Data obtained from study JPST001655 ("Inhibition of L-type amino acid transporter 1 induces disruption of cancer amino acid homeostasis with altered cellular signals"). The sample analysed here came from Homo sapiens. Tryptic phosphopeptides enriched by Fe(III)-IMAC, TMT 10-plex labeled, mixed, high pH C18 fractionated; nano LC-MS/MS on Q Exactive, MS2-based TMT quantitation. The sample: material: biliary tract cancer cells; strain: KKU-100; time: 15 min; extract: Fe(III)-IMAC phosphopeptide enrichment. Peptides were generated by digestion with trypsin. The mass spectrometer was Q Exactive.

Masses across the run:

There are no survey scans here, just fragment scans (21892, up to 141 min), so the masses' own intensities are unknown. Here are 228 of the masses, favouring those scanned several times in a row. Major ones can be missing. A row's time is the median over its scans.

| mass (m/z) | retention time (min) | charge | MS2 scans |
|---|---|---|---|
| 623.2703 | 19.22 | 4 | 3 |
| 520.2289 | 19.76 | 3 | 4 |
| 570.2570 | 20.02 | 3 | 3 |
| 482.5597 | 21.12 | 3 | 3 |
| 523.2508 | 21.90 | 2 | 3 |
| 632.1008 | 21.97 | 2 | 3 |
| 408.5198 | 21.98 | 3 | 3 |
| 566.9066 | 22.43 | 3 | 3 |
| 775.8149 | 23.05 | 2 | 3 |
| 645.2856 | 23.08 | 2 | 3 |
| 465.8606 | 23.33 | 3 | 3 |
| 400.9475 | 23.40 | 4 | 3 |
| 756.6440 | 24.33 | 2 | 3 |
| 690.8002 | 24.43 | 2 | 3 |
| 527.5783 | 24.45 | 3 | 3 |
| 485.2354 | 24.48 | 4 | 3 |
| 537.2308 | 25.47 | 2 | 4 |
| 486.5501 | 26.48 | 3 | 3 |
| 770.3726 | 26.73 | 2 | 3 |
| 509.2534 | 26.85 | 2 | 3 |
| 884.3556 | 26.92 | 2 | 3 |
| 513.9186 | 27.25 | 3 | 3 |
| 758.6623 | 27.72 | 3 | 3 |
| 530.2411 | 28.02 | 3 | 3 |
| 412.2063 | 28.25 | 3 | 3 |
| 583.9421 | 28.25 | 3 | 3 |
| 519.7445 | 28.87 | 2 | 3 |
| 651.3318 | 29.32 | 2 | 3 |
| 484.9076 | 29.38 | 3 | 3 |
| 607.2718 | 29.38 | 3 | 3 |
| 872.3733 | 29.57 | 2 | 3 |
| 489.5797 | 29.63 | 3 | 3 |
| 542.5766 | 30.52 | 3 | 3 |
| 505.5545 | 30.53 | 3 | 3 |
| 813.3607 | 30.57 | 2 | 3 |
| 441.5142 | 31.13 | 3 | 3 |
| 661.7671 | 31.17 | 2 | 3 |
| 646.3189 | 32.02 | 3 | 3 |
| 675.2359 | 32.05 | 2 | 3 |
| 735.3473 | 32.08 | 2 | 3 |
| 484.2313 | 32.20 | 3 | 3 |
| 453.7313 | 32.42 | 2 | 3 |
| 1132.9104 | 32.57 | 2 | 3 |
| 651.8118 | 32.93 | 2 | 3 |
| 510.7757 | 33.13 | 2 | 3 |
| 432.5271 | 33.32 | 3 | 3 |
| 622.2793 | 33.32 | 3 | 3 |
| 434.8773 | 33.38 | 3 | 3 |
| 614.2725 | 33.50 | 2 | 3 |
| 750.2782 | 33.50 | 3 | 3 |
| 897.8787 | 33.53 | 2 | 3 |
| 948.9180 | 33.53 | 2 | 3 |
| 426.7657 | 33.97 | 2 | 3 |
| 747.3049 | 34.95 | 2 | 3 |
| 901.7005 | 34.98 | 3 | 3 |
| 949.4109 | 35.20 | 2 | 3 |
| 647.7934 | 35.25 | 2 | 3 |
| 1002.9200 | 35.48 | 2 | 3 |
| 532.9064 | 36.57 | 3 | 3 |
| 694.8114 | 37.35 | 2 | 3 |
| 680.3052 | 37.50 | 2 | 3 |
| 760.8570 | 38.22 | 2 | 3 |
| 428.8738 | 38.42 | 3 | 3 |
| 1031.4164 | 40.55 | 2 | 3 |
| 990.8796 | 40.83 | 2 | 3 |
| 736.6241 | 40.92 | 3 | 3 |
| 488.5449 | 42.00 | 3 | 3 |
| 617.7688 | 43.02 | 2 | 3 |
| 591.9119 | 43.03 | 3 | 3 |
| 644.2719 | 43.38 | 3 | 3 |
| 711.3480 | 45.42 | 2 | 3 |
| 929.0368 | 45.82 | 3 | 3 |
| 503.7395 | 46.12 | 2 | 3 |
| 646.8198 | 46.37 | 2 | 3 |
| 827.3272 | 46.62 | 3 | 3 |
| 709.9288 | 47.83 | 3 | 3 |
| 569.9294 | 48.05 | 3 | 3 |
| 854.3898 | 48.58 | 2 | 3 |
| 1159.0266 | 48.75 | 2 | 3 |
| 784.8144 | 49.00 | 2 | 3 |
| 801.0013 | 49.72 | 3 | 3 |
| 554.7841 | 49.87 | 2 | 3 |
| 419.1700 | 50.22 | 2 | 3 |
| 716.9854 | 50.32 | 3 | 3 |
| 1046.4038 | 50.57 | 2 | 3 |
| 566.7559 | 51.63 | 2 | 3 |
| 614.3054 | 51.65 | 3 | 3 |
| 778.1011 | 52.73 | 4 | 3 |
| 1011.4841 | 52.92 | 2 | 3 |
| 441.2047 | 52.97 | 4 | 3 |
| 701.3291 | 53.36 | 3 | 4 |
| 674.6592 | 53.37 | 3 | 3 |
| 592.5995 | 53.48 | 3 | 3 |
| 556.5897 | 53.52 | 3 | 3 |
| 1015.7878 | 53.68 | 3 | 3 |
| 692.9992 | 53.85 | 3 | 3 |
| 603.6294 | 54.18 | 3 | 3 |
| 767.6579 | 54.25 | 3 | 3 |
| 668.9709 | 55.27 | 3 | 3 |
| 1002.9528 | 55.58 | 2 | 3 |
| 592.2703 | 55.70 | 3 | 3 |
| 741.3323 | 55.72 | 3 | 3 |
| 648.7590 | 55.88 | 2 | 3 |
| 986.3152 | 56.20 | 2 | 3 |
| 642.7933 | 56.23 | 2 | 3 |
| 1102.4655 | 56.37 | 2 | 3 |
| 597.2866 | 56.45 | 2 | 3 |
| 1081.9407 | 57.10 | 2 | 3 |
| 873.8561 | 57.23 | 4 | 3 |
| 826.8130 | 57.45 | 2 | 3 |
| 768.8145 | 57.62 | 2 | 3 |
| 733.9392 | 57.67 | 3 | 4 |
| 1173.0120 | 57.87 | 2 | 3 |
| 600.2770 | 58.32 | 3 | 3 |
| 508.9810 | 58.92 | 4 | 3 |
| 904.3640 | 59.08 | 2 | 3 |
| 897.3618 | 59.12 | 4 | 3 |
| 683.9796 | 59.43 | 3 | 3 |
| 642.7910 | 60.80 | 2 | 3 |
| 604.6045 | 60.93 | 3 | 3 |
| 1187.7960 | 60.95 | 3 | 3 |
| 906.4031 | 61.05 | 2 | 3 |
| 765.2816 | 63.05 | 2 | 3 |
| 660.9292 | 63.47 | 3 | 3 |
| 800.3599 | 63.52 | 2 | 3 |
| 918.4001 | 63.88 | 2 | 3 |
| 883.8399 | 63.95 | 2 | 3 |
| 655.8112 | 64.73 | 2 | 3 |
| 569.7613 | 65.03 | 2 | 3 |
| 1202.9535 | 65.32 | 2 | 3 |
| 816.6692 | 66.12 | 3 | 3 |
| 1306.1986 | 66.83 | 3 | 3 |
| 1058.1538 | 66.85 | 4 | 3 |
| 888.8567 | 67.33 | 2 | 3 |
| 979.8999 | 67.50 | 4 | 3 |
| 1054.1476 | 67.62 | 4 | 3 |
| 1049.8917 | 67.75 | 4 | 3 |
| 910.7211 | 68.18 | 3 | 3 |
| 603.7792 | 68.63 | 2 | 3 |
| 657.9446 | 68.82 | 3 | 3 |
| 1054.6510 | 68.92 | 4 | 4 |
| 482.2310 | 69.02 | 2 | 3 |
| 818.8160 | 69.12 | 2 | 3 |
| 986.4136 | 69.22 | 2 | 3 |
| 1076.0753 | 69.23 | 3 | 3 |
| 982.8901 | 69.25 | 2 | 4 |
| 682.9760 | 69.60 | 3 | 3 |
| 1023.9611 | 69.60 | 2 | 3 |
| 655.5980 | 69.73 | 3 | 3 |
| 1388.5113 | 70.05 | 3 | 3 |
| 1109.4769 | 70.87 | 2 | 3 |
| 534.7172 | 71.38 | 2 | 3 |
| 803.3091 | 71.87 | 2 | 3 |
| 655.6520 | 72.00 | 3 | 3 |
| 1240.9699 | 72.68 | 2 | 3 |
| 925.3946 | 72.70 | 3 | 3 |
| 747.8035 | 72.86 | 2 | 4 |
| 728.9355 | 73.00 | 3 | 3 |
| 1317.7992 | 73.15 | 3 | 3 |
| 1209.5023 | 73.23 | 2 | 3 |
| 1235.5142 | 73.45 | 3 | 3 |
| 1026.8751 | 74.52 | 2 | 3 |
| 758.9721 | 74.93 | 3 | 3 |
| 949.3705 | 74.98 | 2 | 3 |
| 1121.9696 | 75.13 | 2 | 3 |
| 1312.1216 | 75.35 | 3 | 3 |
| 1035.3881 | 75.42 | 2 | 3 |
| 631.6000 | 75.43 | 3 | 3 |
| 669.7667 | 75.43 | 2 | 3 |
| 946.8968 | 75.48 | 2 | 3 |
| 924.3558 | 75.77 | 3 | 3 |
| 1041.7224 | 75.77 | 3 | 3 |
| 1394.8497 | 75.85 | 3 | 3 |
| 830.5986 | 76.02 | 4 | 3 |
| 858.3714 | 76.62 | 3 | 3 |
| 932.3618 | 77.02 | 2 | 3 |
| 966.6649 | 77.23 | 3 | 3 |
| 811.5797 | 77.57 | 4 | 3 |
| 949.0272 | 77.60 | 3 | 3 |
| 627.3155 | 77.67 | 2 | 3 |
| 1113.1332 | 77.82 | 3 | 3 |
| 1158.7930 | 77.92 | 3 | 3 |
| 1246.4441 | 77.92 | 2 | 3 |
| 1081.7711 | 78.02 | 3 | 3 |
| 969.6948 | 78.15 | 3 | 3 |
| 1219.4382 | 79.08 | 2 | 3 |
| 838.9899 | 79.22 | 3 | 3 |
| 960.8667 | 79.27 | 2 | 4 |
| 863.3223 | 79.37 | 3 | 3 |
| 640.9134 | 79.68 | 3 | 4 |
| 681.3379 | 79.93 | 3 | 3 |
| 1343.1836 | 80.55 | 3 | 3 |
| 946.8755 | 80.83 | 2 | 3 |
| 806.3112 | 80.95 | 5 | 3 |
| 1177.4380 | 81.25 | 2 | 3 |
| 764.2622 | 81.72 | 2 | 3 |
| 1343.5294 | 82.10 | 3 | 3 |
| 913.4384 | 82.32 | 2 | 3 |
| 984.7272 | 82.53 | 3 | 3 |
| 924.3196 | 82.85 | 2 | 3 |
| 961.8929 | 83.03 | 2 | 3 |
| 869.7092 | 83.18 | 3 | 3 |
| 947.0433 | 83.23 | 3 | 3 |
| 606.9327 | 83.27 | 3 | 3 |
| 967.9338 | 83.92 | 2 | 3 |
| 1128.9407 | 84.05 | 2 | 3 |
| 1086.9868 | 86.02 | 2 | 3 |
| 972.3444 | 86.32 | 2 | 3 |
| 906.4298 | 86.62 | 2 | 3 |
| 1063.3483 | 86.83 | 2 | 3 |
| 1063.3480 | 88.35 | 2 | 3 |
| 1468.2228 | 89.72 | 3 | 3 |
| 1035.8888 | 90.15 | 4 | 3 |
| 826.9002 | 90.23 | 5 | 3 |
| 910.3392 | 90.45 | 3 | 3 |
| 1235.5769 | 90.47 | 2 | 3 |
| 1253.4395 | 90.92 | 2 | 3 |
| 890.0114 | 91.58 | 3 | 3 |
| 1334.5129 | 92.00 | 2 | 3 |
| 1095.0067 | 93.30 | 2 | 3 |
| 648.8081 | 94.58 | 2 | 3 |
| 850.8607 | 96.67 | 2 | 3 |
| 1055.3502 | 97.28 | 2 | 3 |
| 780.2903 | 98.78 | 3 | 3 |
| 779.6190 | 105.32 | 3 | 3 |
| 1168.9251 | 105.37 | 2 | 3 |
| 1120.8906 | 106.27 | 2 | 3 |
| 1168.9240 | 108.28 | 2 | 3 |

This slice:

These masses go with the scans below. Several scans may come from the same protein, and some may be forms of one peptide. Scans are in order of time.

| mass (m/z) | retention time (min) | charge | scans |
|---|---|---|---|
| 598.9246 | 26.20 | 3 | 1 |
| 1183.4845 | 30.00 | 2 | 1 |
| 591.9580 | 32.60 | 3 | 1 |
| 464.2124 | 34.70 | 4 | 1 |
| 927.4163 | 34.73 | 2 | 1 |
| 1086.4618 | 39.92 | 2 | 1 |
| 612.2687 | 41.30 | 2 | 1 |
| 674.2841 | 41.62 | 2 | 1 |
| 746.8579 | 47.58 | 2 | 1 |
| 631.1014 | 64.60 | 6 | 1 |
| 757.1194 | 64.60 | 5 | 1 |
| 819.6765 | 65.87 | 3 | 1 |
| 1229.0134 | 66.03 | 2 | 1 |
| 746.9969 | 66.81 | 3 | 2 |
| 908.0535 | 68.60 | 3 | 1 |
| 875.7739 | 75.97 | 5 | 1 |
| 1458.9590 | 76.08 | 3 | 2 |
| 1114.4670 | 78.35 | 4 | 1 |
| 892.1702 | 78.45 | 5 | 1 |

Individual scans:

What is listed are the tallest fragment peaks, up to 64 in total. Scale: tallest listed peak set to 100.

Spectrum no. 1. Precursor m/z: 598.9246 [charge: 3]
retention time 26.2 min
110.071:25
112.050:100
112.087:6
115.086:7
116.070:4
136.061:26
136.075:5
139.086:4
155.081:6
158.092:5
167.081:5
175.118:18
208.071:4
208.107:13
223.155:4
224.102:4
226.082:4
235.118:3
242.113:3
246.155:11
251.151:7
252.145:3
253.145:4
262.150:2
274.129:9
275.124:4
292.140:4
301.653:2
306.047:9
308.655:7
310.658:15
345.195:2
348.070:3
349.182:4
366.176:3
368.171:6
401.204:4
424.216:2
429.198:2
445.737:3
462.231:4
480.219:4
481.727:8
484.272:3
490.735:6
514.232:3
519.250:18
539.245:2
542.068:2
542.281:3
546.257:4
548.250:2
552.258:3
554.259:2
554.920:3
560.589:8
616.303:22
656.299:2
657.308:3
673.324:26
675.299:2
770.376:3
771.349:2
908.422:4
Leading candidate: (tmt)-DRYNS(ph)DN(deam)DRSSR
Confidence in the match: 90%
From: RNA-binding protein 15 (RBM15, Q96T37)
Interpreted peaks:
m/z 112.087: immonium R-NH3
m/z 136.075: immonium Y
m/z 158.092: y1-NH3+
m/z 175.118: y1+
m/z 251.151: b2++
m/z 253.145: y4++
m/z 262.150: y2+
m/z 301.653: y5-H2O++
m/z 310.658: y5++
m/z 345.195: b1+
m/z 349.182: y3+
m/z 368.171: y6++
m/z 424.216: b5-H3PO4++
m/z 481.727: b6-H3PO4++
m/z 484.272: b2-NH3+
m/z 539.245: b7-H3PO4++

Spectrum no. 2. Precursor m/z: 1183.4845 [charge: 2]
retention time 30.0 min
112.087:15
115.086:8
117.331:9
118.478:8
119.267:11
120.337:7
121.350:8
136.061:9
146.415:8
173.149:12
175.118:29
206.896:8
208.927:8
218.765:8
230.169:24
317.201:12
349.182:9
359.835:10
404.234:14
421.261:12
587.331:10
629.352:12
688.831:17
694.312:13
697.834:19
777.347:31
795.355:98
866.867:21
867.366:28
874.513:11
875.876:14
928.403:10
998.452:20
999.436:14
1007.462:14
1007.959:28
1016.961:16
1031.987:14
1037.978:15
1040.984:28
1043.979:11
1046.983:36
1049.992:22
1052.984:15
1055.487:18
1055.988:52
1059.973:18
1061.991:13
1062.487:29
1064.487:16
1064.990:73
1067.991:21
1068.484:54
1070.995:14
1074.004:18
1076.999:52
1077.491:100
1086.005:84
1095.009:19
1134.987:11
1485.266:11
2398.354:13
Leading candidate: (tmt)-SSS(ph)RGGSREY(ph)DTGGGSSSSR
Confidence in the match: 40%
Next best: (tmt)-SSSRGGS(ph)REY(ph)DTGGGSSSSR - 15%; (tmt)-SS(ph)SRGGSREY(ph)DTGGGSSSSR - 10%; (tmt)-SSS(ph)RGGSREYDT(ph)GGGSSSSR - 5%
Localization is not certain.
From: RNA-binding protein 15 (RBM15, Q96T37), if the peptide is right
Interpreted peaks (best match):
m/z 112.087: immonium R-NH3
m/z 175.118: y1+
m/z 230.169: tag ion
m/z 317.201: b1+
m/z 349.182: y3+
m/z 404.234: b2+
m/z 629.352: b4-H3PO4+
m/z 694.312: y8+
m/z 777.347: y9-H2O+
m/z 795.355: y9+
m/z 928.403: b7+

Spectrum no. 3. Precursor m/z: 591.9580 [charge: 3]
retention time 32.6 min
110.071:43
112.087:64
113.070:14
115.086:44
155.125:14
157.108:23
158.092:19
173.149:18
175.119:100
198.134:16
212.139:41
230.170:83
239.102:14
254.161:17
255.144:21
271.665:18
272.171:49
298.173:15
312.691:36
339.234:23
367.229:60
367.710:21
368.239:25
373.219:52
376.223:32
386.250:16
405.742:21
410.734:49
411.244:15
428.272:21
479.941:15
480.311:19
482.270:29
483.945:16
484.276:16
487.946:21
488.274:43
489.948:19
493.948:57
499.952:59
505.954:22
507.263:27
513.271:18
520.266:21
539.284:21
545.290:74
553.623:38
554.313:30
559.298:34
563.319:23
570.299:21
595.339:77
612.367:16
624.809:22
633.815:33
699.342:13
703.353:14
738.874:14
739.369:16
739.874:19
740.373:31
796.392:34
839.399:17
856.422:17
Leading candidate: (tmt)-HLDRS(ph)PESDRPR
Confidence in the match: 98%
From: RNA-binding protein 15 (RBM15, Q96T37)
Interpreted peaks:
m/z 110.071: immonium H
m/z 112.087: immonium R-NH3
m/z 157.108: y1-H2O+
m/z 158.092: y1-NH3+
m/z 175.119: y1+
m/z 230.170: tag ion
m/z 254.161: y2-H2O+
m/z 255.144: y2-NH3+
m/z 272.171: y2+
m/z 298.173: b3++
m/z 339.234: a1+
m/z 367.229: b1+
m/z 367.710: b4-NH3++
m/z 376.223: b4++
m/z 410.734: b5-H3PO4++
m/z 411.244: y3-NH3+
m/z 428.272: y3+
m/z 480.311: b2+
m/z 559.298: precursor-H3PO4+++
m/z 595.339: b3+
m/z 624.809: b9-H3PO4++
m/z 839.399: y7-NH3+
m/z 856.422: y7+

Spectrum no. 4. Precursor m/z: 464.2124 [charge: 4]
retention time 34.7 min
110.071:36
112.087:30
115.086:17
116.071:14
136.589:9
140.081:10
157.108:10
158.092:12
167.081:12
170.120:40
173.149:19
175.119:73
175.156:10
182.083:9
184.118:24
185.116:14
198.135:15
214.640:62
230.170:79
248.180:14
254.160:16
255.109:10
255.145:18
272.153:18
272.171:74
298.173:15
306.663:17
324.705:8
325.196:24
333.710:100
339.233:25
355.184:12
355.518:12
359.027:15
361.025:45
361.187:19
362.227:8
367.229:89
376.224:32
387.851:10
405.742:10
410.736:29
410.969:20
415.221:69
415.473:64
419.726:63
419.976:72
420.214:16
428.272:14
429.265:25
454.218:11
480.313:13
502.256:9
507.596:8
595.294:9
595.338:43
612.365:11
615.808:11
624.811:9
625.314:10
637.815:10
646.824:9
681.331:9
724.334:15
Against scan 3, this peptide measures about 79.97 Da heavier. Shared peaks include that scan's b1+, b2+, b3+, b3++, b4++, y1+, y2+ and y3+.
Leading candidate: (tmt)-HLDRS(ph)PES(ph)DRPR
Confidence in the match: 99%
From: RNA-binding protein 15 (RBM15, Q96T37)
Interpreted peaks:
m/z 110.071: immonium H
m/z 112.087: immonium R-NH3
m/z 136.589: y2++
m/z 157.108: y1-H2O+
m/z 158.092: y1-NH3+
m/z 175.119: y1+
m/z 184.118: b1++
m/z 214.640: y3++
m/z 230.170: tag ion
m/z 254.160: y2-H2O+
m/z 255.145: y2-NH3+
m/z 272.153: y4++
m/z 272.171: y2+
m/z 298.173: b3++
m/z 306.663: y5-H3PO4++
m/z 339.233: a1+
m/z 367.229: b1+
m/z 376.224: b4++
m/z 410.736: b5-H3PO4++
m/z 428.272: y3+
m/z 480.313: b2+
m/z 595.338: b3+

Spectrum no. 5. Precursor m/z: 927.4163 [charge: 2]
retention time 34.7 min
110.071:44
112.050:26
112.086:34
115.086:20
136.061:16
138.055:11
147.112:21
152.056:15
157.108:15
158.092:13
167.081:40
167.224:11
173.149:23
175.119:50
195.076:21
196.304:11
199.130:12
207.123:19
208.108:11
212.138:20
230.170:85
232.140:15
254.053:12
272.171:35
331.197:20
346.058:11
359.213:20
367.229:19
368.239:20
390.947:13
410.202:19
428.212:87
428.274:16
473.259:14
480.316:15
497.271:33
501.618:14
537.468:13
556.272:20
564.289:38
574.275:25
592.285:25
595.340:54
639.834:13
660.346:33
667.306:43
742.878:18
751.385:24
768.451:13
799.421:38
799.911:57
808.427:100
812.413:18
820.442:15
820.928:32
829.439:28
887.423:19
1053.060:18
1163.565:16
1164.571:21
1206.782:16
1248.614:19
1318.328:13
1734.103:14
Same neutral mass as scan 4, in a different charge state and at about the same time. Recurring here: that scan's b1+, b2+, b3+, y1+, y2+ and y3+.
Leading candidate: (tmt)-HLDRS(ph)PES(ph)DRPR
Confidence in the match: 99%
From: RNA-binding protein 15 (RBM15, Q96T37)
Interpreted peaks:
m/z 110.071: immonium H
m/z 112.086: immonium R-NH3
m/z 157.108: y1-H2O+
m/z 158.092: y1-NH3+
m/z 175.119: y1+
m/z 230.170: tag ion
m/z 272.171: y2+
m/z 367.229: b1+
m/z 428.274: y3+
m/z 480.316: b2+
m/z 595.340: b3+

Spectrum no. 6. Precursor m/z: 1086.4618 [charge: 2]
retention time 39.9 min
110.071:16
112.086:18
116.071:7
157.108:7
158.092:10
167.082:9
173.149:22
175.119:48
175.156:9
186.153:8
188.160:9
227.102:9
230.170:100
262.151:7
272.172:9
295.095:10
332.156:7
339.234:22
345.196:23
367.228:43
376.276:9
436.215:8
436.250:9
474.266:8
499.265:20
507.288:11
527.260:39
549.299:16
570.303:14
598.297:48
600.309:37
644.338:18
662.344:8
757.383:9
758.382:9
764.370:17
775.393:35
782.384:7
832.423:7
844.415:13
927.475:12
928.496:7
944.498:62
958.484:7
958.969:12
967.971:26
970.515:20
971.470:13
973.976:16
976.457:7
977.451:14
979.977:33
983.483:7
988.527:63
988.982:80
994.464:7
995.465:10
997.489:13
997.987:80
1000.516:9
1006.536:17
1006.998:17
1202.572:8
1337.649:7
Leading candidate: (tmt)-HC(cam)APS(ph)PDRS(ph)PELSSSR
Confidence in the match: 99%
From: RNA-binding protein 15 (RBM15, Q96T37)
Interpreted peaks:
m/z 110.071: immonium H
m/z 112.086: immonium R-NH3
m/z 157.108: y1-H2O+
m/z 158.092: y1-NH3+
m/z 175.119: y1+
m/z 230.170: tag ion
m/z 262.151: y2+
m/z 332.156: y3-NH3+
m/z 339.234: a1+
m/z 367.228: b1+
m/z 436.215: y4+
m/z 499.265: a2+
m/z 527.260: b2+
m/z 549.299: y5+
m/z 570.303: a3+
m/z 598.297: b3+
m/z 757.383: y7-H2O+
m/z 764.370: b5-H3PO4+
m/z 775.393: y7+
m/z 844.415: y8-H3PO4+
m/z 976.457: b7-H3PO4+
m/z 1000.516: y9-H3PO4+

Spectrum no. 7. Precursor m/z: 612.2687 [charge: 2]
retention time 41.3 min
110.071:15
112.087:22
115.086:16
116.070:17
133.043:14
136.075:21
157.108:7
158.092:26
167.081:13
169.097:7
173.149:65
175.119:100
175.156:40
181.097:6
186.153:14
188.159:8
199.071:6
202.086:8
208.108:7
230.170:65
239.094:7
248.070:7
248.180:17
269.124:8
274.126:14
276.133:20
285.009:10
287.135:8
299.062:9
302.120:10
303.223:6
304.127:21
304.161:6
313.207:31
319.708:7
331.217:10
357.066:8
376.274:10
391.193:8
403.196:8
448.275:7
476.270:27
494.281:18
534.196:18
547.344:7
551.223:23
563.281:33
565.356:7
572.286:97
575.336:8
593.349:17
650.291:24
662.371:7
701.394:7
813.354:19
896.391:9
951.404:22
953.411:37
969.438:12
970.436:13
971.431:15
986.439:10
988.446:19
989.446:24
Leading candidate: (tmt)-T(ph)YVC(cam)SER
Confidence in the match: 99%
From: MAP/microtubule affinity-regulating kinase 3 (MARK3, P27448)
Interpreted peaks:
m/z 112.087: immonium R-NH3
m/z 133.043: immonium C(cam)
m/z 136.075: immonium Y
m/z 157.108: y1-H2O+
m/z 158.092: y1-NH3+
m/z 175.119: y1+
m/z 230.170: tag ion
m/z 287.135: y2-NH3+
m/z 304.161: y2+
m/z 391.193: y3+
m/z 476.270: b2-H3PO4+
m/z 534.196: y4-NH3+
m/z 551.223: y4+
m/z 563.281: precursor-H3PO4++
m/z 575.336: b3-H3PO4+
m/z 650.291: y5+
m/z 813.354: y6+

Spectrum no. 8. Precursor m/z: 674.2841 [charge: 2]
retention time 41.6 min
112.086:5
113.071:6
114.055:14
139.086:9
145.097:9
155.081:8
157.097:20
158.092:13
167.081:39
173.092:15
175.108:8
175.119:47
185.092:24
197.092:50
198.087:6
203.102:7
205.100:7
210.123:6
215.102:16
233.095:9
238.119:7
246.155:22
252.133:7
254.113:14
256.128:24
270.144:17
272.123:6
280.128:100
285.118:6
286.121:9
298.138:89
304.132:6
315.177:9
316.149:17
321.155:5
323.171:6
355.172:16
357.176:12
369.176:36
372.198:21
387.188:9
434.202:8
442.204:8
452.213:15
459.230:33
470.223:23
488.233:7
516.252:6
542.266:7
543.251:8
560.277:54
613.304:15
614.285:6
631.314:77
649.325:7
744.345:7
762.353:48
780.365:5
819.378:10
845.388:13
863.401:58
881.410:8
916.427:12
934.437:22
Leading candidate: (ac)-ATTATMATSGS(ph)AR
Confidence in the match: 85%
Next best: (ac)-ATTATMATS(ph)GSAR - 10%
Localization is not certain.
From: Eukaryotic initiation factor 4A-III (EIF4A3, P38919)
Interpreted peaks (best match):
m/z 112.086: immonium R-NH3
m/z 114.055: b1+
m/z 145.097: internal-TA-CO
m/z 155.081: internal-TA-H2O
m/z 158.092: y1-NH3+
m/z 173.092: internal-TA
m/z 175.108: internal-TT-CO
m/z 175.119: y1+
m/z 185.092: internal-TT-H2O
m/z 197.092: b2-H2O+
m/z 203.102: internal-TT
m/z 205.100: internal-TM-CO
m/z 215.102: b2+
m/z 233.095: internal-TM
m/z 246.155: y2+
m/z 286.121: internal-ATM-H2O
m/z 298.138: b3-H2O+
m/z 304.132: internal-ATM
m/z 315.177: y3-H3PO4+
m/z 316.149: b3+
m/z 369.176: b4-H2O+
m/z 372.198: y4-H3PO4+
m/z 387.188: b4+
m/z 459.230: y5-H3PO4+
m/z 470.223: b5-H2O+
m/z 488.233: b5+
m/z 560.277: y6-H3PO4+
m/z 631.314: y7-H3PO4+
m/z 762.353: y8-H3PO4+
m/z 863.401: y9-H3PO4+
m/z 934.437: y10-H3PO4+

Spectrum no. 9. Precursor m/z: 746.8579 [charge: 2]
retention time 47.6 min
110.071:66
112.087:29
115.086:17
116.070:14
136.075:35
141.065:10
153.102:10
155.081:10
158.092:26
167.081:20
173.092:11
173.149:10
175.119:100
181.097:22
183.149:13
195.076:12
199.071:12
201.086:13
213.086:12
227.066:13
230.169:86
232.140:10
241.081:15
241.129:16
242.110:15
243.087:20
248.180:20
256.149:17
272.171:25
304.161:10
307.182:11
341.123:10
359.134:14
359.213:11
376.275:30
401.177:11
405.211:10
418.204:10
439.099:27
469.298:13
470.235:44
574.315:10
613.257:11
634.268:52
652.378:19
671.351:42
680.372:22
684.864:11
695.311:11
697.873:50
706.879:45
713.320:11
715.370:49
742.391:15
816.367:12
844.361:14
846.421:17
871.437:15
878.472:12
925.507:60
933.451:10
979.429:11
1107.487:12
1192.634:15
Leading candidate: (ac)-STRT(ph)PLPTVNER
Confidence in the match: 80%
Next best: (ac)-S(ph)TRTPLPTVNER - 10%; (ac)-ST(ph)RTPLPTVNER - 10%
Localization is not certain.
From: MAP/microtubule affinity-regulating kinase 3 (MARK3, P27448)
Interpreted peaks (best match):
m/z 112.087: immonium R-NH3
m/z 158.092: y1-NH3+
m/z 175.119: y1+
m/z 213.086: b2-H2O+
m/z 304.161: y2+
m/z 401.177: y3-NH3+
m/z 418.204: y3+
m/z 470.235: b4-H3PO4+
m/z 680.372: b6-H3PO4+
m/z 697.873: precursor-H3PO4++
m/z 715.370: y6+
m/z 878.472: b8-H3PO4+
m/z 925.507: y8+

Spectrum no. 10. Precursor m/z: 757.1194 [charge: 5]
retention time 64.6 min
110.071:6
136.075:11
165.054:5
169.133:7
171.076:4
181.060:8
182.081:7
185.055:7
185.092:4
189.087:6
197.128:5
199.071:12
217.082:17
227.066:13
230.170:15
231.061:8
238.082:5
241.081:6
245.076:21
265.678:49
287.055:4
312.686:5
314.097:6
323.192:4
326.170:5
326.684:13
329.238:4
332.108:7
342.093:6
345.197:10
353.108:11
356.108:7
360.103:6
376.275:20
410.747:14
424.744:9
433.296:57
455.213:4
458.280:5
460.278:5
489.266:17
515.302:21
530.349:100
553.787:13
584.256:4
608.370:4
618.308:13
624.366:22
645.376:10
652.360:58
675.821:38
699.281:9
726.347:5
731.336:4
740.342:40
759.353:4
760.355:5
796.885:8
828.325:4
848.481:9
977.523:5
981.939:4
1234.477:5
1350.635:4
Leading candidate: (tmt)-DLGHPVEEEDELES(ph)GDQEDEDDESEDPGK(tmt)
Confidence in the match: 80%
Next best: (tmt)-DLGHPVEEEDELESGDQEDEDDES(ph)EDPGK(tmt) - 20%
Localization is not certain.
From: General vesicular transport factor p115 (USO1, O60763)
Interpreted peaks (best match):
m/z 110.071: immonium H
m/z 169.133: internal-PV-CO
m/z 189.087: internal-ES-CO
m/z 197.128: internal-PV
m/z 199.071: internal-ES-H2O
m/z 217.082: internal-ES
m/z 227.066: internal-ED-H2O
m/z 230.170: tag ion
m/z 231.061: internal-DD
m/z 245.076: internal-ED
m/z 265.678: y3++
m/z 314.097: internal-DES-H2O
m/z 323.192: y4++
m/z 326.170: internal-PVE
m/z 326.684: b4++
m/z 332.108: internal-DES
m/z 342.093: internal-DED-H2O
m/z 345.197: b1+
m/z 360.103: internal-DED
m/z 376.275: y1+
m/z 424.744: b6++
m/z 433.296: y2+
m/z 455.213: internal-PVEE
m/z 458.280: b2+
m/z 489.266: b7++
m/z 515.302: b3+
m/z 530.349: y3+
m/z 553.787: b8++
m/z 584.256: internal-PVEEE
m/z 618.308: b9++
m/z 624.366: a4+
m/z 645.376: y4+
m/z 652.360: b4+
m/z 675.821: b10++
m/z 699.281: internal-PVEEED
m/z 731.336: b11-H2O++
m/z 740.342: b11++
m/z 796.885: b12++
m/z 848.481: b6+
m/z 977.523: b7+
m/z 981.939: b16-H3PO4++
m/z 1350.635: b10+

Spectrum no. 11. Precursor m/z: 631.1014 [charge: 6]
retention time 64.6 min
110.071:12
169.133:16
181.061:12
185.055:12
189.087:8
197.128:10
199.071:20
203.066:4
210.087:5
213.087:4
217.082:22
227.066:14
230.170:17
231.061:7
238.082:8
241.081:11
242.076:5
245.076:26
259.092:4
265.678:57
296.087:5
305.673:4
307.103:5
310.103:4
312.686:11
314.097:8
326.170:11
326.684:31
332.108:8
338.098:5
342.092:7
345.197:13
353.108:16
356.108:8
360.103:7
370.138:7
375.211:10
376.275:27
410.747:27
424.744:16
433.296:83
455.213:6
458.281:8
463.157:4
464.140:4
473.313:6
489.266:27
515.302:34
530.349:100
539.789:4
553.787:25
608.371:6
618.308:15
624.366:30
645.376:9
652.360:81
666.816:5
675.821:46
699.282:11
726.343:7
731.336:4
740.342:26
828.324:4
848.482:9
Leading candidate: (tmt)-DLGHPVEEEDELESGDQEDEDDES(ph)EDPGK(tmt)
Confidence in the match: 50%
Next best: (tmt)-DLGHPVEEEDELES(ph)GDQEDEDDESEDPGK(tmt) - 45%
Localization is not certain.
From: General vesicular transport factor p115 (USO1, O60763)
Interpreted peaks (best match):
m/z 110.071: immonium H
m/z 169.133: internal-PV-CO
m/z 189.087: internal-ES-CO
m/z 197.128: internal-PV
m/z 199.071: internal-ES-H2O
m/z 203.066: internal-DD-CO
m/z 213.087: internal-DP
m/z 217.082: internal-ES
m/z 227.066: internal-ED-H2O
m/z 230.170: tag ion
m/z 231.061: internal-DD
m/z 241.081: internal-EE-H2O
m/z 245.076: internal-ED
m/z 259.092: internal-EE
m/z 265.678: y3++
m/z 326.170: internal-PVE
m/z 326.684: b4++
m/z 342.092: internal-DED-H2O
m/z 345.197: b1+
m/z 360.103: internal-DED
m/z 375.211: b5++
m/z 376.275: y1+
m/z 424.744: b6++
m/z 433.296: y2+
m/z 455.213: internal-PVEE
m/z 458.281: b2+
m/z 489.266: b7++
m/z 515.302: b3+
m/z 530.349: y3+
m/z 553.787: b8++
m/z 618.308: b9++
m/z 624.366: a4+
m/z 645.376: y4+
m/z 652.360: b4+
m/z 666.816: b10-H2O++
m/z 675.821: b10++
m/z 699.282: internal-PVEEED
m/z 731.336: b11-H2O++
m/z 740.342: b11++
m/z 848.482: b6+

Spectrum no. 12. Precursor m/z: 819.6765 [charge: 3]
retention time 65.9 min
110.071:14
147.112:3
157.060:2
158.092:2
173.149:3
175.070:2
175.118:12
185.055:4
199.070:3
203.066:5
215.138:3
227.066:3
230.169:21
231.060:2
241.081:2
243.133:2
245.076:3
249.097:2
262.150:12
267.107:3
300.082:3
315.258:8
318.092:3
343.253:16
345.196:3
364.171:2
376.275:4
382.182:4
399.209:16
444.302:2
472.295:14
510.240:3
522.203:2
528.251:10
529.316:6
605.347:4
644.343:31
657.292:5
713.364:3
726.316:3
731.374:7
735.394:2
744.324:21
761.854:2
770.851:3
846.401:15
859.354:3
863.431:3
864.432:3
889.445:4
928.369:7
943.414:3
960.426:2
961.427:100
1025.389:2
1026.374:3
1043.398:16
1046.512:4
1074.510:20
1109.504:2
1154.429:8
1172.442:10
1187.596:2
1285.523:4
Leading candidate: (tmt)-LEGDSDDLLEDS(ph)DSEEHSR
Confidence in the match: 99%
From: Dual E2 ubiquitin-conjugating enzyme/E3 ubiquitin-protein ligase BIRC6 (BIRC6, Q9NR09)
Interpreted peaks:
m/z 110.071: immonium H
m/z 158.092: y1-NH3+
m/z 175.070: internal-DS-CO
m/z 175.118: y1+
m/z 185.055: internal-DS-H2O
m/z 203.066: internal-DS
m/z 215.138: internal-LE-CO
m/z 227.066: internal-ED-H2O
m/z 230.169: tag ion
m/z 231.060: internal-DD
m/z 243.133: internal-LE
m/z 245.076: internal-ED
m/z 249.097: internal-EH-H2O
m/z 262.150: y2+
m/z 267.107: internal-EH
m/z 300.082: internal-DSD-H2O
m/z 315.258: a1+
m/z 318.092: internal-DSD
m/z 343.253: b1+
m/z 382.182: y3-NH3+
m/z 399.209: y3+
m/z 444.302: a2+
m/z 472.295: b2+
m/z 510.240: y4-H2O+
m/z 522.203: y9-H3PO4++
m/z 528.251: y4+
m/z 529.316: b3+
m/z 644.343: b4+
m/z 657.292: y5+
m/z 713.364: b5-H2O+
m/z 726.316: y6-H2O+
m/z 731.374: b5+
m/z 744.324: y6+
m/z 846.401: b6+
m/z 859.354: y7+
m/z 928.369: y8-H3PO4+
m/z 943.414: b7-H2O+
m/z 961.427: b7+
m/z 1043.398: y9-H3PO4+
m/z 1046.512: a8+
m/z 1074.510: b8+
m/z 1172.442: y10-H3PO4+
m/z 1187.596: b9+
m/z 1285.523: y11-H3PO4+

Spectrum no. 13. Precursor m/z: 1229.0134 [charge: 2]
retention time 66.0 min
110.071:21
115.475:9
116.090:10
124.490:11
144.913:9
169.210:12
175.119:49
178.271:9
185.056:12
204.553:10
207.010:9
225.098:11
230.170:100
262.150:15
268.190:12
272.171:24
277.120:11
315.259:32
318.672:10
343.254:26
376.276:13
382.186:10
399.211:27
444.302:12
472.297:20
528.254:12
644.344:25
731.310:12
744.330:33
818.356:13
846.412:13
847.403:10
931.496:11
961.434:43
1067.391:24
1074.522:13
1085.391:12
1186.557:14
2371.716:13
The same neutral mass as scan 12, at another charge and at about the same time. Shared peaks include scan 12's b6+, b7+, b8+, y1+, y2+, y3+, y4+ and y6+.
Leading candidate: (tmt)-LEGDSDDLLEDS(ph)DSEEHSR
Confidence in the match: 98%
From: Dual E2 ubiquitin-conjugating enzyme/E3 ubiquitin-protein ligase BIRC6 (BIRC6, Q9NR09)
Interpreted peaks:
m/z 110.071: immonium H
m/z 175.119: y1+
m/z 225.098: internal-HS
m/z 230.170: tag ion
m/z 262.150: y2+
m/z 315.259: a1+
m/z 343.254: b1+
m/z 382.186: y3-NH3+
m/z 399.211: y3+
m/z 444.302: a2+
m/z 472.297: b2+
m/z 528.254: y4+
m/z 644.344: b4+
m/z 744.330: y6+
m/z 846.412: b6+
m/z 961.434: b7+
m/z 1074.522: b8+

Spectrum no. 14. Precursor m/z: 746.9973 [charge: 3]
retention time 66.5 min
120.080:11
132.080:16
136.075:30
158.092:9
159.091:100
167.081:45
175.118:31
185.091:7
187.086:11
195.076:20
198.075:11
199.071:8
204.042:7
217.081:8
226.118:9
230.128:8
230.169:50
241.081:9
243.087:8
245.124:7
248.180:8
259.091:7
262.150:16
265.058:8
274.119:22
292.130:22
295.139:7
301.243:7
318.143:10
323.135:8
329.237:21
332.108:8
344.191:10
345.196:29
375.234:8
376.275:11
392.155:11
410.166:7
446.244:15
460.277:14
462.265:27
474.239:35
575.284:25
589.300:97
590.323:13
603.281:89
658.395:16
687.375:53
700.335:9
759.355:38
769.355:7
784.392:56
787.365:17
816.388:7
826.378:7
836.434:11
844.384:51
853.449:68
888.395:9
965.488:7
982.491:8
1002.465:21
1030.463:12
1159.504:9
Leading candidate: (tmt)-DEEPSGWEEPS(ph)PQSISR
Confidence in the match: 99%
From: Trinucleotide repeat-containing gene 6B protein (TNRC6B, Q9UPQ9)
Interpreted peaks:
m/z 158.092: y1-NH3+
m/z 159.091: immonium W
m/z 167.081: internal-PS-H2O
m/z 175.118: y1+
m/z 185.091: internal-PS
m/z 226.118: internal-PQ
m/z 230.169: tag ion
m/z 241.081: internal-EE-H2O
m/z 245.124: y2-NH3+
m/z 259.091: internal-EE
m/z 262.150: y2+
m/z 265.058: internal-PS(ph)
m/z 344.191: y6++
m/z 345.196: b1+
m/z 375.234: y3+
m/z 446.244: a2+
m/z 462.265: y4+
m/z 474.239: b2+
m/z 575.284: a3+
m/z 590.323: y5+
m/z 603.281: b3+
m/z 687.375: y6+
m/z 700.335: b4+
m/z 769.355: b5-H2O+
m/z 787.365: b5+
m/z 816.388: a6+
m/z 826.378: b6-H2O+
m/z 844.384: b6+
m/z 853.449: y8-H3PO4+
m/z 982.491: y9-H3PO4+
m/z 1002.465: a7+
m/z 1030.463: b7+
m/z 1159.504: b8+

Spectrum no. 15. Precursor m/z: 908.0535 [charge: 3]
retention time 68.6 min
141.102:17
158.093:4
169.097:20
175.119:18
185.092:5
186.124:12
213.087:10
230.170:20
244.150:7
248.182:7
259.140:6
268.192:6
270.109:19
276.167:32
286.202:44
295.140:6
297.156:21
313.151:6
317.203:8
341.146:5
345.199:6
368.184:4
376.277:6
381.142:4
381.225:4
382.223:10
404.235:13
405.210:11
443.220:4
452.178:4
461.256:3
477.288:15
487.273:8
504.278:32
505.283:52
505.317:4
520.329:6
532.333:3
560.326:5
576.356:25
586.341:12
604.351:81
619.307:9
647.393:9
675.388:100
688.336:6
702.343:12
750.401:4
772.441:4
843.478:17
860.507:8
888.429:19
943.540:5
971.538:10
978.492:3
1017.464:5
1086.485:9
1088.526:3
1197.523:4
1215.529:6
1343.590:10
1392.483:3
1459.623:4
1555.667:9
Leading candidate: (tmt)-SSTVAPAQPDGAES(ph)EWT(ph)DVETR
Confidence in the match: 99%
From: Kinesin-like protein KIF23 (KIF23, Q02241)
Interpreted peaks:
m/z 141.102: internal-AP-CO
m/z 158.093: y1-NH3+
m/z 169.097: internal-AP
m/z 175.119: y1+
m/z 185.092: internal-PD-CO
m/z 213.087: internal-PD
m/z 230.170: tag ion
m/z 259.140: y2-NH3+
m/z 270.109: internal-PDG
m/z 276.167: y2+
m/z 297.156: internal-PAQ
m/z 317.203: b1+
m/z 341.146: internal-QPD
m/z 404.235: b2+
m/z 405.210: y3+
m/z 477.288: a3+
m/z 487.273: b3-H2O+
m/z 504.278: y4+
m/z 505.283: b3+
m/z 576.356: a4+
m/z 586.341: b4-H2O+
m/z 604.351: b4+
m/z 619.307: y5+
m/z 647.393: a5+
m/z 675.388: b5+
m/z 702.343: y6-H3PO4+
m/z 772.441: b6+
m/z 843.478: b7+
m/z 888.429: y7-H3PO4+
m/z 943.540: a8+
m/z 971.538: b8+
m/z 1017.464: y8-H3PO4+

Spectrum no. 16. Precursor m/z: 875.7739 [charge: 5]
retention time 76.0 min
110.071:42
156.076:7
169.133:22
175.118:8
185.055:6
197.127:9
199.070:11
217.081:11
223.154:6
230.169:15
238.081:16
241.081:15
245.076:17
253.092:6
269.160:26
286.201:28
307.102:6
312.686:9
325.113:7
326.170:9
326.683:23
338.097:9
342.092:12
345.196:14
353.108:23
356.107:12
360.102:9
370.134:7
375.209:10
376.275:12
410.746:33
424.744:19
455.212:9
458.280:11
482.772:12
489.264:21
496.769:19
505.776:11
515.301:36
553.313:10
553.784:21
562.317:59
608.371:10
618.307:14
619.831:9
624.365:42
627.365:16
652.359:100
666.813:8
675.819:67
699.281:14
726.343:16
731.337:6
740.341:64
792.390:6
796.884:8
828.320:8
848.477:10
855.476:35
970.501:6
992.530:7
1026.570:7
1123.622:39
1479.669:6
Leading candidate: (tmt)-DLGHPVEEEDELES(ph)GDQEDEDDESEDPGK(tmt)DLDHI
Confidence in the match: 85%
Next best: (tmt)-DLGHPVEEEDELESGDQEDEDDES(ph)EDPGK(tmt)DLDHI - 10%
Localization is not certain.
From: General vesicular transport factor p115 (USO1, O60763)
Interpreted peaks (best match):
m/z 110.071: immonium H
m/z 169.133: internal-PV-CO
m/z 197.127: internal-PV
m/z 199.070: internal-ES-H2O
m/z 217.081: internal-ES
m/z 230.169: tag ion
m/z 245.076: internal-ED
m/z 253.092: internal-DH
m/z 269.160: y2+
m/z 326.170: internal-PVE
m/z 326.683: b4++
m/z 342.092: internal-DED-H2O
m/z 345.196: b1+
m/z 360.102: internal-DED
m/z 375.209: b5++
m/z 424.744: b6++
m/z 455.212: internal-PVEE
m/z 458.280: b2+
m/z 489.264: b7++
m/z 515.301: b3+
m/z 553.313: y8-H2O++
m/z 553.784: b8++
m/z 562.317: y8++
m/z 618.307: b9++
m/z 619.831: y9++
m/z 624.365: a4+
m/z 627.365: internal-DPGK(tmt)
m/z 652.359: b4+
m/z 666.813: b10-H2O++
m/z 675.819: b10++
m/z 699.281: internal-PVEEED
m/z 731.337: b11-H2O++
m/z 740.341: b11++
m/z 792.390: y12++
m/z 796.884: b12++
m/z 848.477: b6+
m/z 855.476: internal-PGK(tmt)DLD
m/z 1026.570: y7+
m/z 1123.622: y8+
m/z 1479.669: b11+

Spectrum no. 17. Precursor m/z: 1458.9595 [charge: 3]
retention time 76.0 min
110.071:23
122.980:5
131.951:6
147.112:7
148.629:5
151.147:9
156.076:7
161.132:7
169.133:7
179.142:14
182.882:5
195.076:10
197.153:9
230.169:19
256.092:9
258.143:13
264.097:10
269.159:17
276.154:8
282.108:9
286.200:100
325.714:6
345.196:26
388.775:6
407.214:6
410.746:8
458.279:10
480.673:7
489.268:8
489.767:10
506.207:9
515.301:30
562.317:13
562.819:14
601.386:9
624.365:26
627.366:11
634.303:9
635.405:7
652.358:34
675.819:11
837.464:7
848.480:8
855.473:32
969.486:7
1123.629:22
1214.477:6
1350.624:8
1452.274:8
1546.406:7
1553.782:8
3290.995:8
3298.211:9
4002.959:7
Leading candidate: (tmt)-DLGHPVEEEDELESGDQEDEDDES(ph)EDPGK(tmt)DLDHI
Confidence in the match: 50%
Next best: (tmt)-DLGHPVEEEDELES(ph)GDQEDEDDESEDPGK(tmt)DLDHI - 40%
Localization is not certain.
From: General vesicular transport factor p115 (USO1, O60763)
Interpreted peaks (best match):
m/z 110.071: immonium H
m/z 230.169: tag ion
m/z 269.159: y2+
m/z 345.196: b1+
m/z 458.279: b2+
m/z 489.268: b7++
m/z 489.767: b7++ isotope
m/z 515.301: b3+
m/z 562.317: y8++
m/z 562.819: y8++ isotope
m/z 624.365: a4+
m/z 627.366: internal-DPGK(tmt)
m/z 652.358: b4+
m/z 675.819: b10++
m/z 848.480: b6+
m/z 855.473: internal-PGK(tmt)DLD
m/z 1123.629: y8+
m/z 1350.624: b10+

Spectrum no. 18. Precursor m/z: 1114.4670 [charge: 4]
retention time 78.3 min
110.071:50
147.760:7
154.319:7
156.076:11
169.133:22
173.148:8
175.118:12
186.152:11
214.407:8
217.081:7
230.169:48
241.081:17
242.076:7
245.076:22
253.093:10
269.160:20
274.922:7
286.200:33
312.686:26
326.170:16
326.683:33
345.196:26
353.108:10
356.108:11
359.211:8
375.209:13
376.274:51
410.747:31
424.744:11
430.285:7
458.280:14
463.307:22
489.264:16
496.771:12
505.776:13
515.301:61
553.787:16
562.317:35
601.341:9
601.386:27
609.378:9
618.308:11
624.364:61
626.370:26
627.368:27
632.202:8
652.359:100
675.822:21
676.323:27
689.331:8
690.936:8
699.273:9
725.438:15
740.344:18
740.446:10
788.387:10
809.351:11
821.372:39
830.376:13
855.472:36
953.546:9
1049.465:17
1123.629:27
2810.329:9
Against scan 16, the neutral mass is about 80.01 Da heavier. Recurring here: scan 16's b7++, b8++, b9++, b10++, b11++, y2+, y8+ and y8++.
Leading candidate: (tmt)-DLGHPVEEEDELES(ph)GDQEDEDDES(ph)EDPGK(tmt)DLDHI
Confidence in the match: 90%
From: General vesicular transport factor p115 (USO1, O60763)
Interpreted peaks:
m/z 110.071: immonium H
m/z 230.169: tag ion
m/z 269.160: y2+
m/z 326.170: internal-PVE
m/z 326.683: b4++
m/z 345.196: b1+
m/z 375.209: b5++
m/z 424.744: b6++
m/z 430.285: a2+
m/z 458.280: b2+
m/z 489.264: b7++
m/z 515.301: b3+
m/z 553.787: b8++
m/z 562.317: y8++
m/z 618.308: b9++
m/z 624.364: a4+
m/z 627.368: internal-DPGK(tmt)
m/z 652.359: b4+
m/z 675.822: b10++
m/z 676.323: b10++ isotope
m/z 740.344: b11++
m/z 740.446: internal-PGK(tmt)DL
m/z 855.472: internal-PGK(tmt)DLD
m/z 1123.629: y8+

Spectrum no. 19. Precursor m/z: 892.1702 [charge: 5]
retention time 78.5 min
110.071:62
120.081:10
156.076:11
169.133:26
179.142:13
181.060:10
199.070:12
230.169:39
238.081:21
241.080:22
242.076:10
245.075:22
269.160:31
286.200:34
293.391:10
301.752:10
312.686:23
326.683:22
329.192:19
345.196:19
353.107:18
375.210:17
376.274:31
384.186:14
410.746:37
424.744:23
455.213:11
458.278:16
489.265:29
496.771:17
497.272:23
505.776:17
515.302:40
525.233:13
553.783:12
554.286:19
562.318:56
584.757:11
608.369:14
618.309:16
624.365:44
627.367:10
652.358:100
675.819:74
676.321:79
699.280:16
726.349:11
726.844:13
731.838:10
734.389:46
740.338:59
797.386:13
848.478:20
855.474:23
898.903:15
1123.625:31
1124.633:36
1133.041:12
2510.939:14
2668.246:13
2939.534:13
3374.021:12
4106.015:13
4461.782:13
Leading candidate: (tmt)-DLGHPVEEEDELES(ph)GDQEDEDDES(ph)EDPGK(tmt)DLDHI picked at isotope +2
Confidence in the match: 85%
From: General vesicular transport factor p115 (USO1, O60763)
Interpreted peaks:
m/z 110.071: immonium H
m/z 230.169: tag ion
m/z 245.075: internal-ED
m/z 269.160: y2+
m/z 326.683: b4++
m/z 345.196: b1+
m/z 375.210: b5++
m/z 384.186: y3+
m/z 424.744: b6++
m/z 455.213: internal-PVEE
m/z 458.278: b2+
m/z 489.265: b7++
m/z 497.272: y4+
m/z 515.302: b3+
m/z 553.783: b8++
m/z 554.286: b8++ isotope
m/z 562.318: y8++
m/z 618.309: b9++
m/z 624.365: a4+
m/z 627.367: internal-DPGK(tmt)
m/z 652.358: b4+
m/z 675.819: b10++
m/z 676.321: b10++ isotope
m/z 699.280: internal-PVEEED
m/z 740.338: b11++
m/z 848.478: b6+
m/z 855.474: internal-PGK(tmt)DLD
m/z 1123.625: y8+
m/z 1124.633: y8+ isotope

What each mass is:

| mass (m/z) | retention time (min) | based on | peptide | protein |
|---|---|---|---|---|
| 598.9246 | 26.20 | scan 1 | (tmt)-DRYNS(ph)DN(deam)DRSSR | RBM15 |
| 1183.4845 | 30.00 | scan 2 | (tmt)-SSS(ph)RGGSREY(ph)DTGGGSSSSR (only a guess) | RBM15, if the peptide is right |
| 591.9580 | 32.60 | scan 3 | (tmt)-HLDRS(ph)PESDRPR | RBM15 |
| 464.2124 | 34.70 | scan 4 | (tmt)-HLDRS(ph)PES(ph)DRPR | RBM15 |
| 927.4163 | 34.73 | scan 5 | (tmt)-HLDRS(ph)PES(ph)DRPR | RBM15 |
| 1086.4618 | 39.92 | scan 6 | (tmt)-HC(cam)APS(ph)PDRS(ph)PELSSSR | RBM15 |
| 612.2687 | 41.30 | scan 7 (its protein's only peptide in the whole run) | (tmt)-T(ph)YVC(cam)SER | MARK3 (rests on one peptide) |
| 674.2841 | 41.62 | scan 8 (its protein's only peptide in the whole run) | (ac)-ATTATMATSGS(ph)AR (site uncertain) | EIF4A3 (rests on one peptide) |
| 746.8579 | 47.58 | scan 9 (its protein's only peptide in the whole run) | (ac)-STRT(ph)PLPTVNER (site uncertain) | MARK3 (rests on one peptide) |
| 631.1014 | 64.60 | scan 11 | (tmt)-DLGHPVEEEDELESGDQEDEDDES(ph)EDPGK(tmt) (site uncertain) | USO1 |
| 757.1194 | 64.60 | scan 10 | (tmt)-DLGHPVEEEDELES(ph)GDQEDEDDESEDPGK(tmt) (site uncertain) | USO1 |
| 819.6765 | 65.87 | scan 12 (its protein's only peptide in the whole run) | (tmt)-LEGDSDDLLEDS(ph)DSEEHSR | BIRC6 (rests on one peptide) |
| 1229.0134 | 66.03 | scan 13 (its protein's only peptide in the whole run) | (tmt)-LEGDSDDLLEDS(ph)DSEEHSR | BIRC6 (rests on one peptide) |
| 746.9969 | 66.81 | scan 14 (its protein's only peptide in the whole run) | (tmt)-DEEPSGWEEPS(ph)PQSISR | TNRC6B (rests on one peptide) |
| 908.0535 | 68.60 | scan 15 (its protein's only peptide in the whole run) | (tmt)-SSTVAPAQPDGAES(ph)EWT(ph)DVETR | KIF23 (rests on one peptide) |
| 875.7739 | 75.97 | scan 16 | (tmt)-DLGHPVEEEDELES(ph)GDQEDEDDESEDPGK(tmt)DLDHI (site uncertain) | USO1 |
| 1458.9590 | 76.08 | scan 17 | (tmt)-DLGHPVEEEDELESGDQEDEDDES(ph)EDPGK(tmt)DLDHI (site uncertain) | USO1 |
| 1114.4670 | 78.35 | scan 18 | (tmt)-DLGHPVEEEDELES(ph)GDQEDEDDES(ph)EDPGK(tmt)DLDHI | USO1 |
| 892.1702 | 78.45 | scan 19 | (tmt)-DLGHPVEEEDELES(ph)GDQEDEDDES(ph)EDPGK(tmt)DLDHI picked at isotope +2 | USO1 |

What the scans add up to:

- Scans 1, 3, 4, 5 and 6: 3 peptides of RNA-binding protein 15 (RBM15, Q96T37). These scans cover residues 652-663 and 666-693 of its 977 residues. Scan 2 may belong here too.
- Scans 7 and 9: 2 peptides of MAP/microtubule affinity-regulating kinase 3 (MARK3, P27448). These scans cover residues 2-13 and 507-513 of its 753 residues.
- Scans 10, 11, 16, 17, 18 and 19: 2 peptides of General vesicular transport factor p115 (USO1, O60763). These scans cover residues 929-962 of its 962 residues.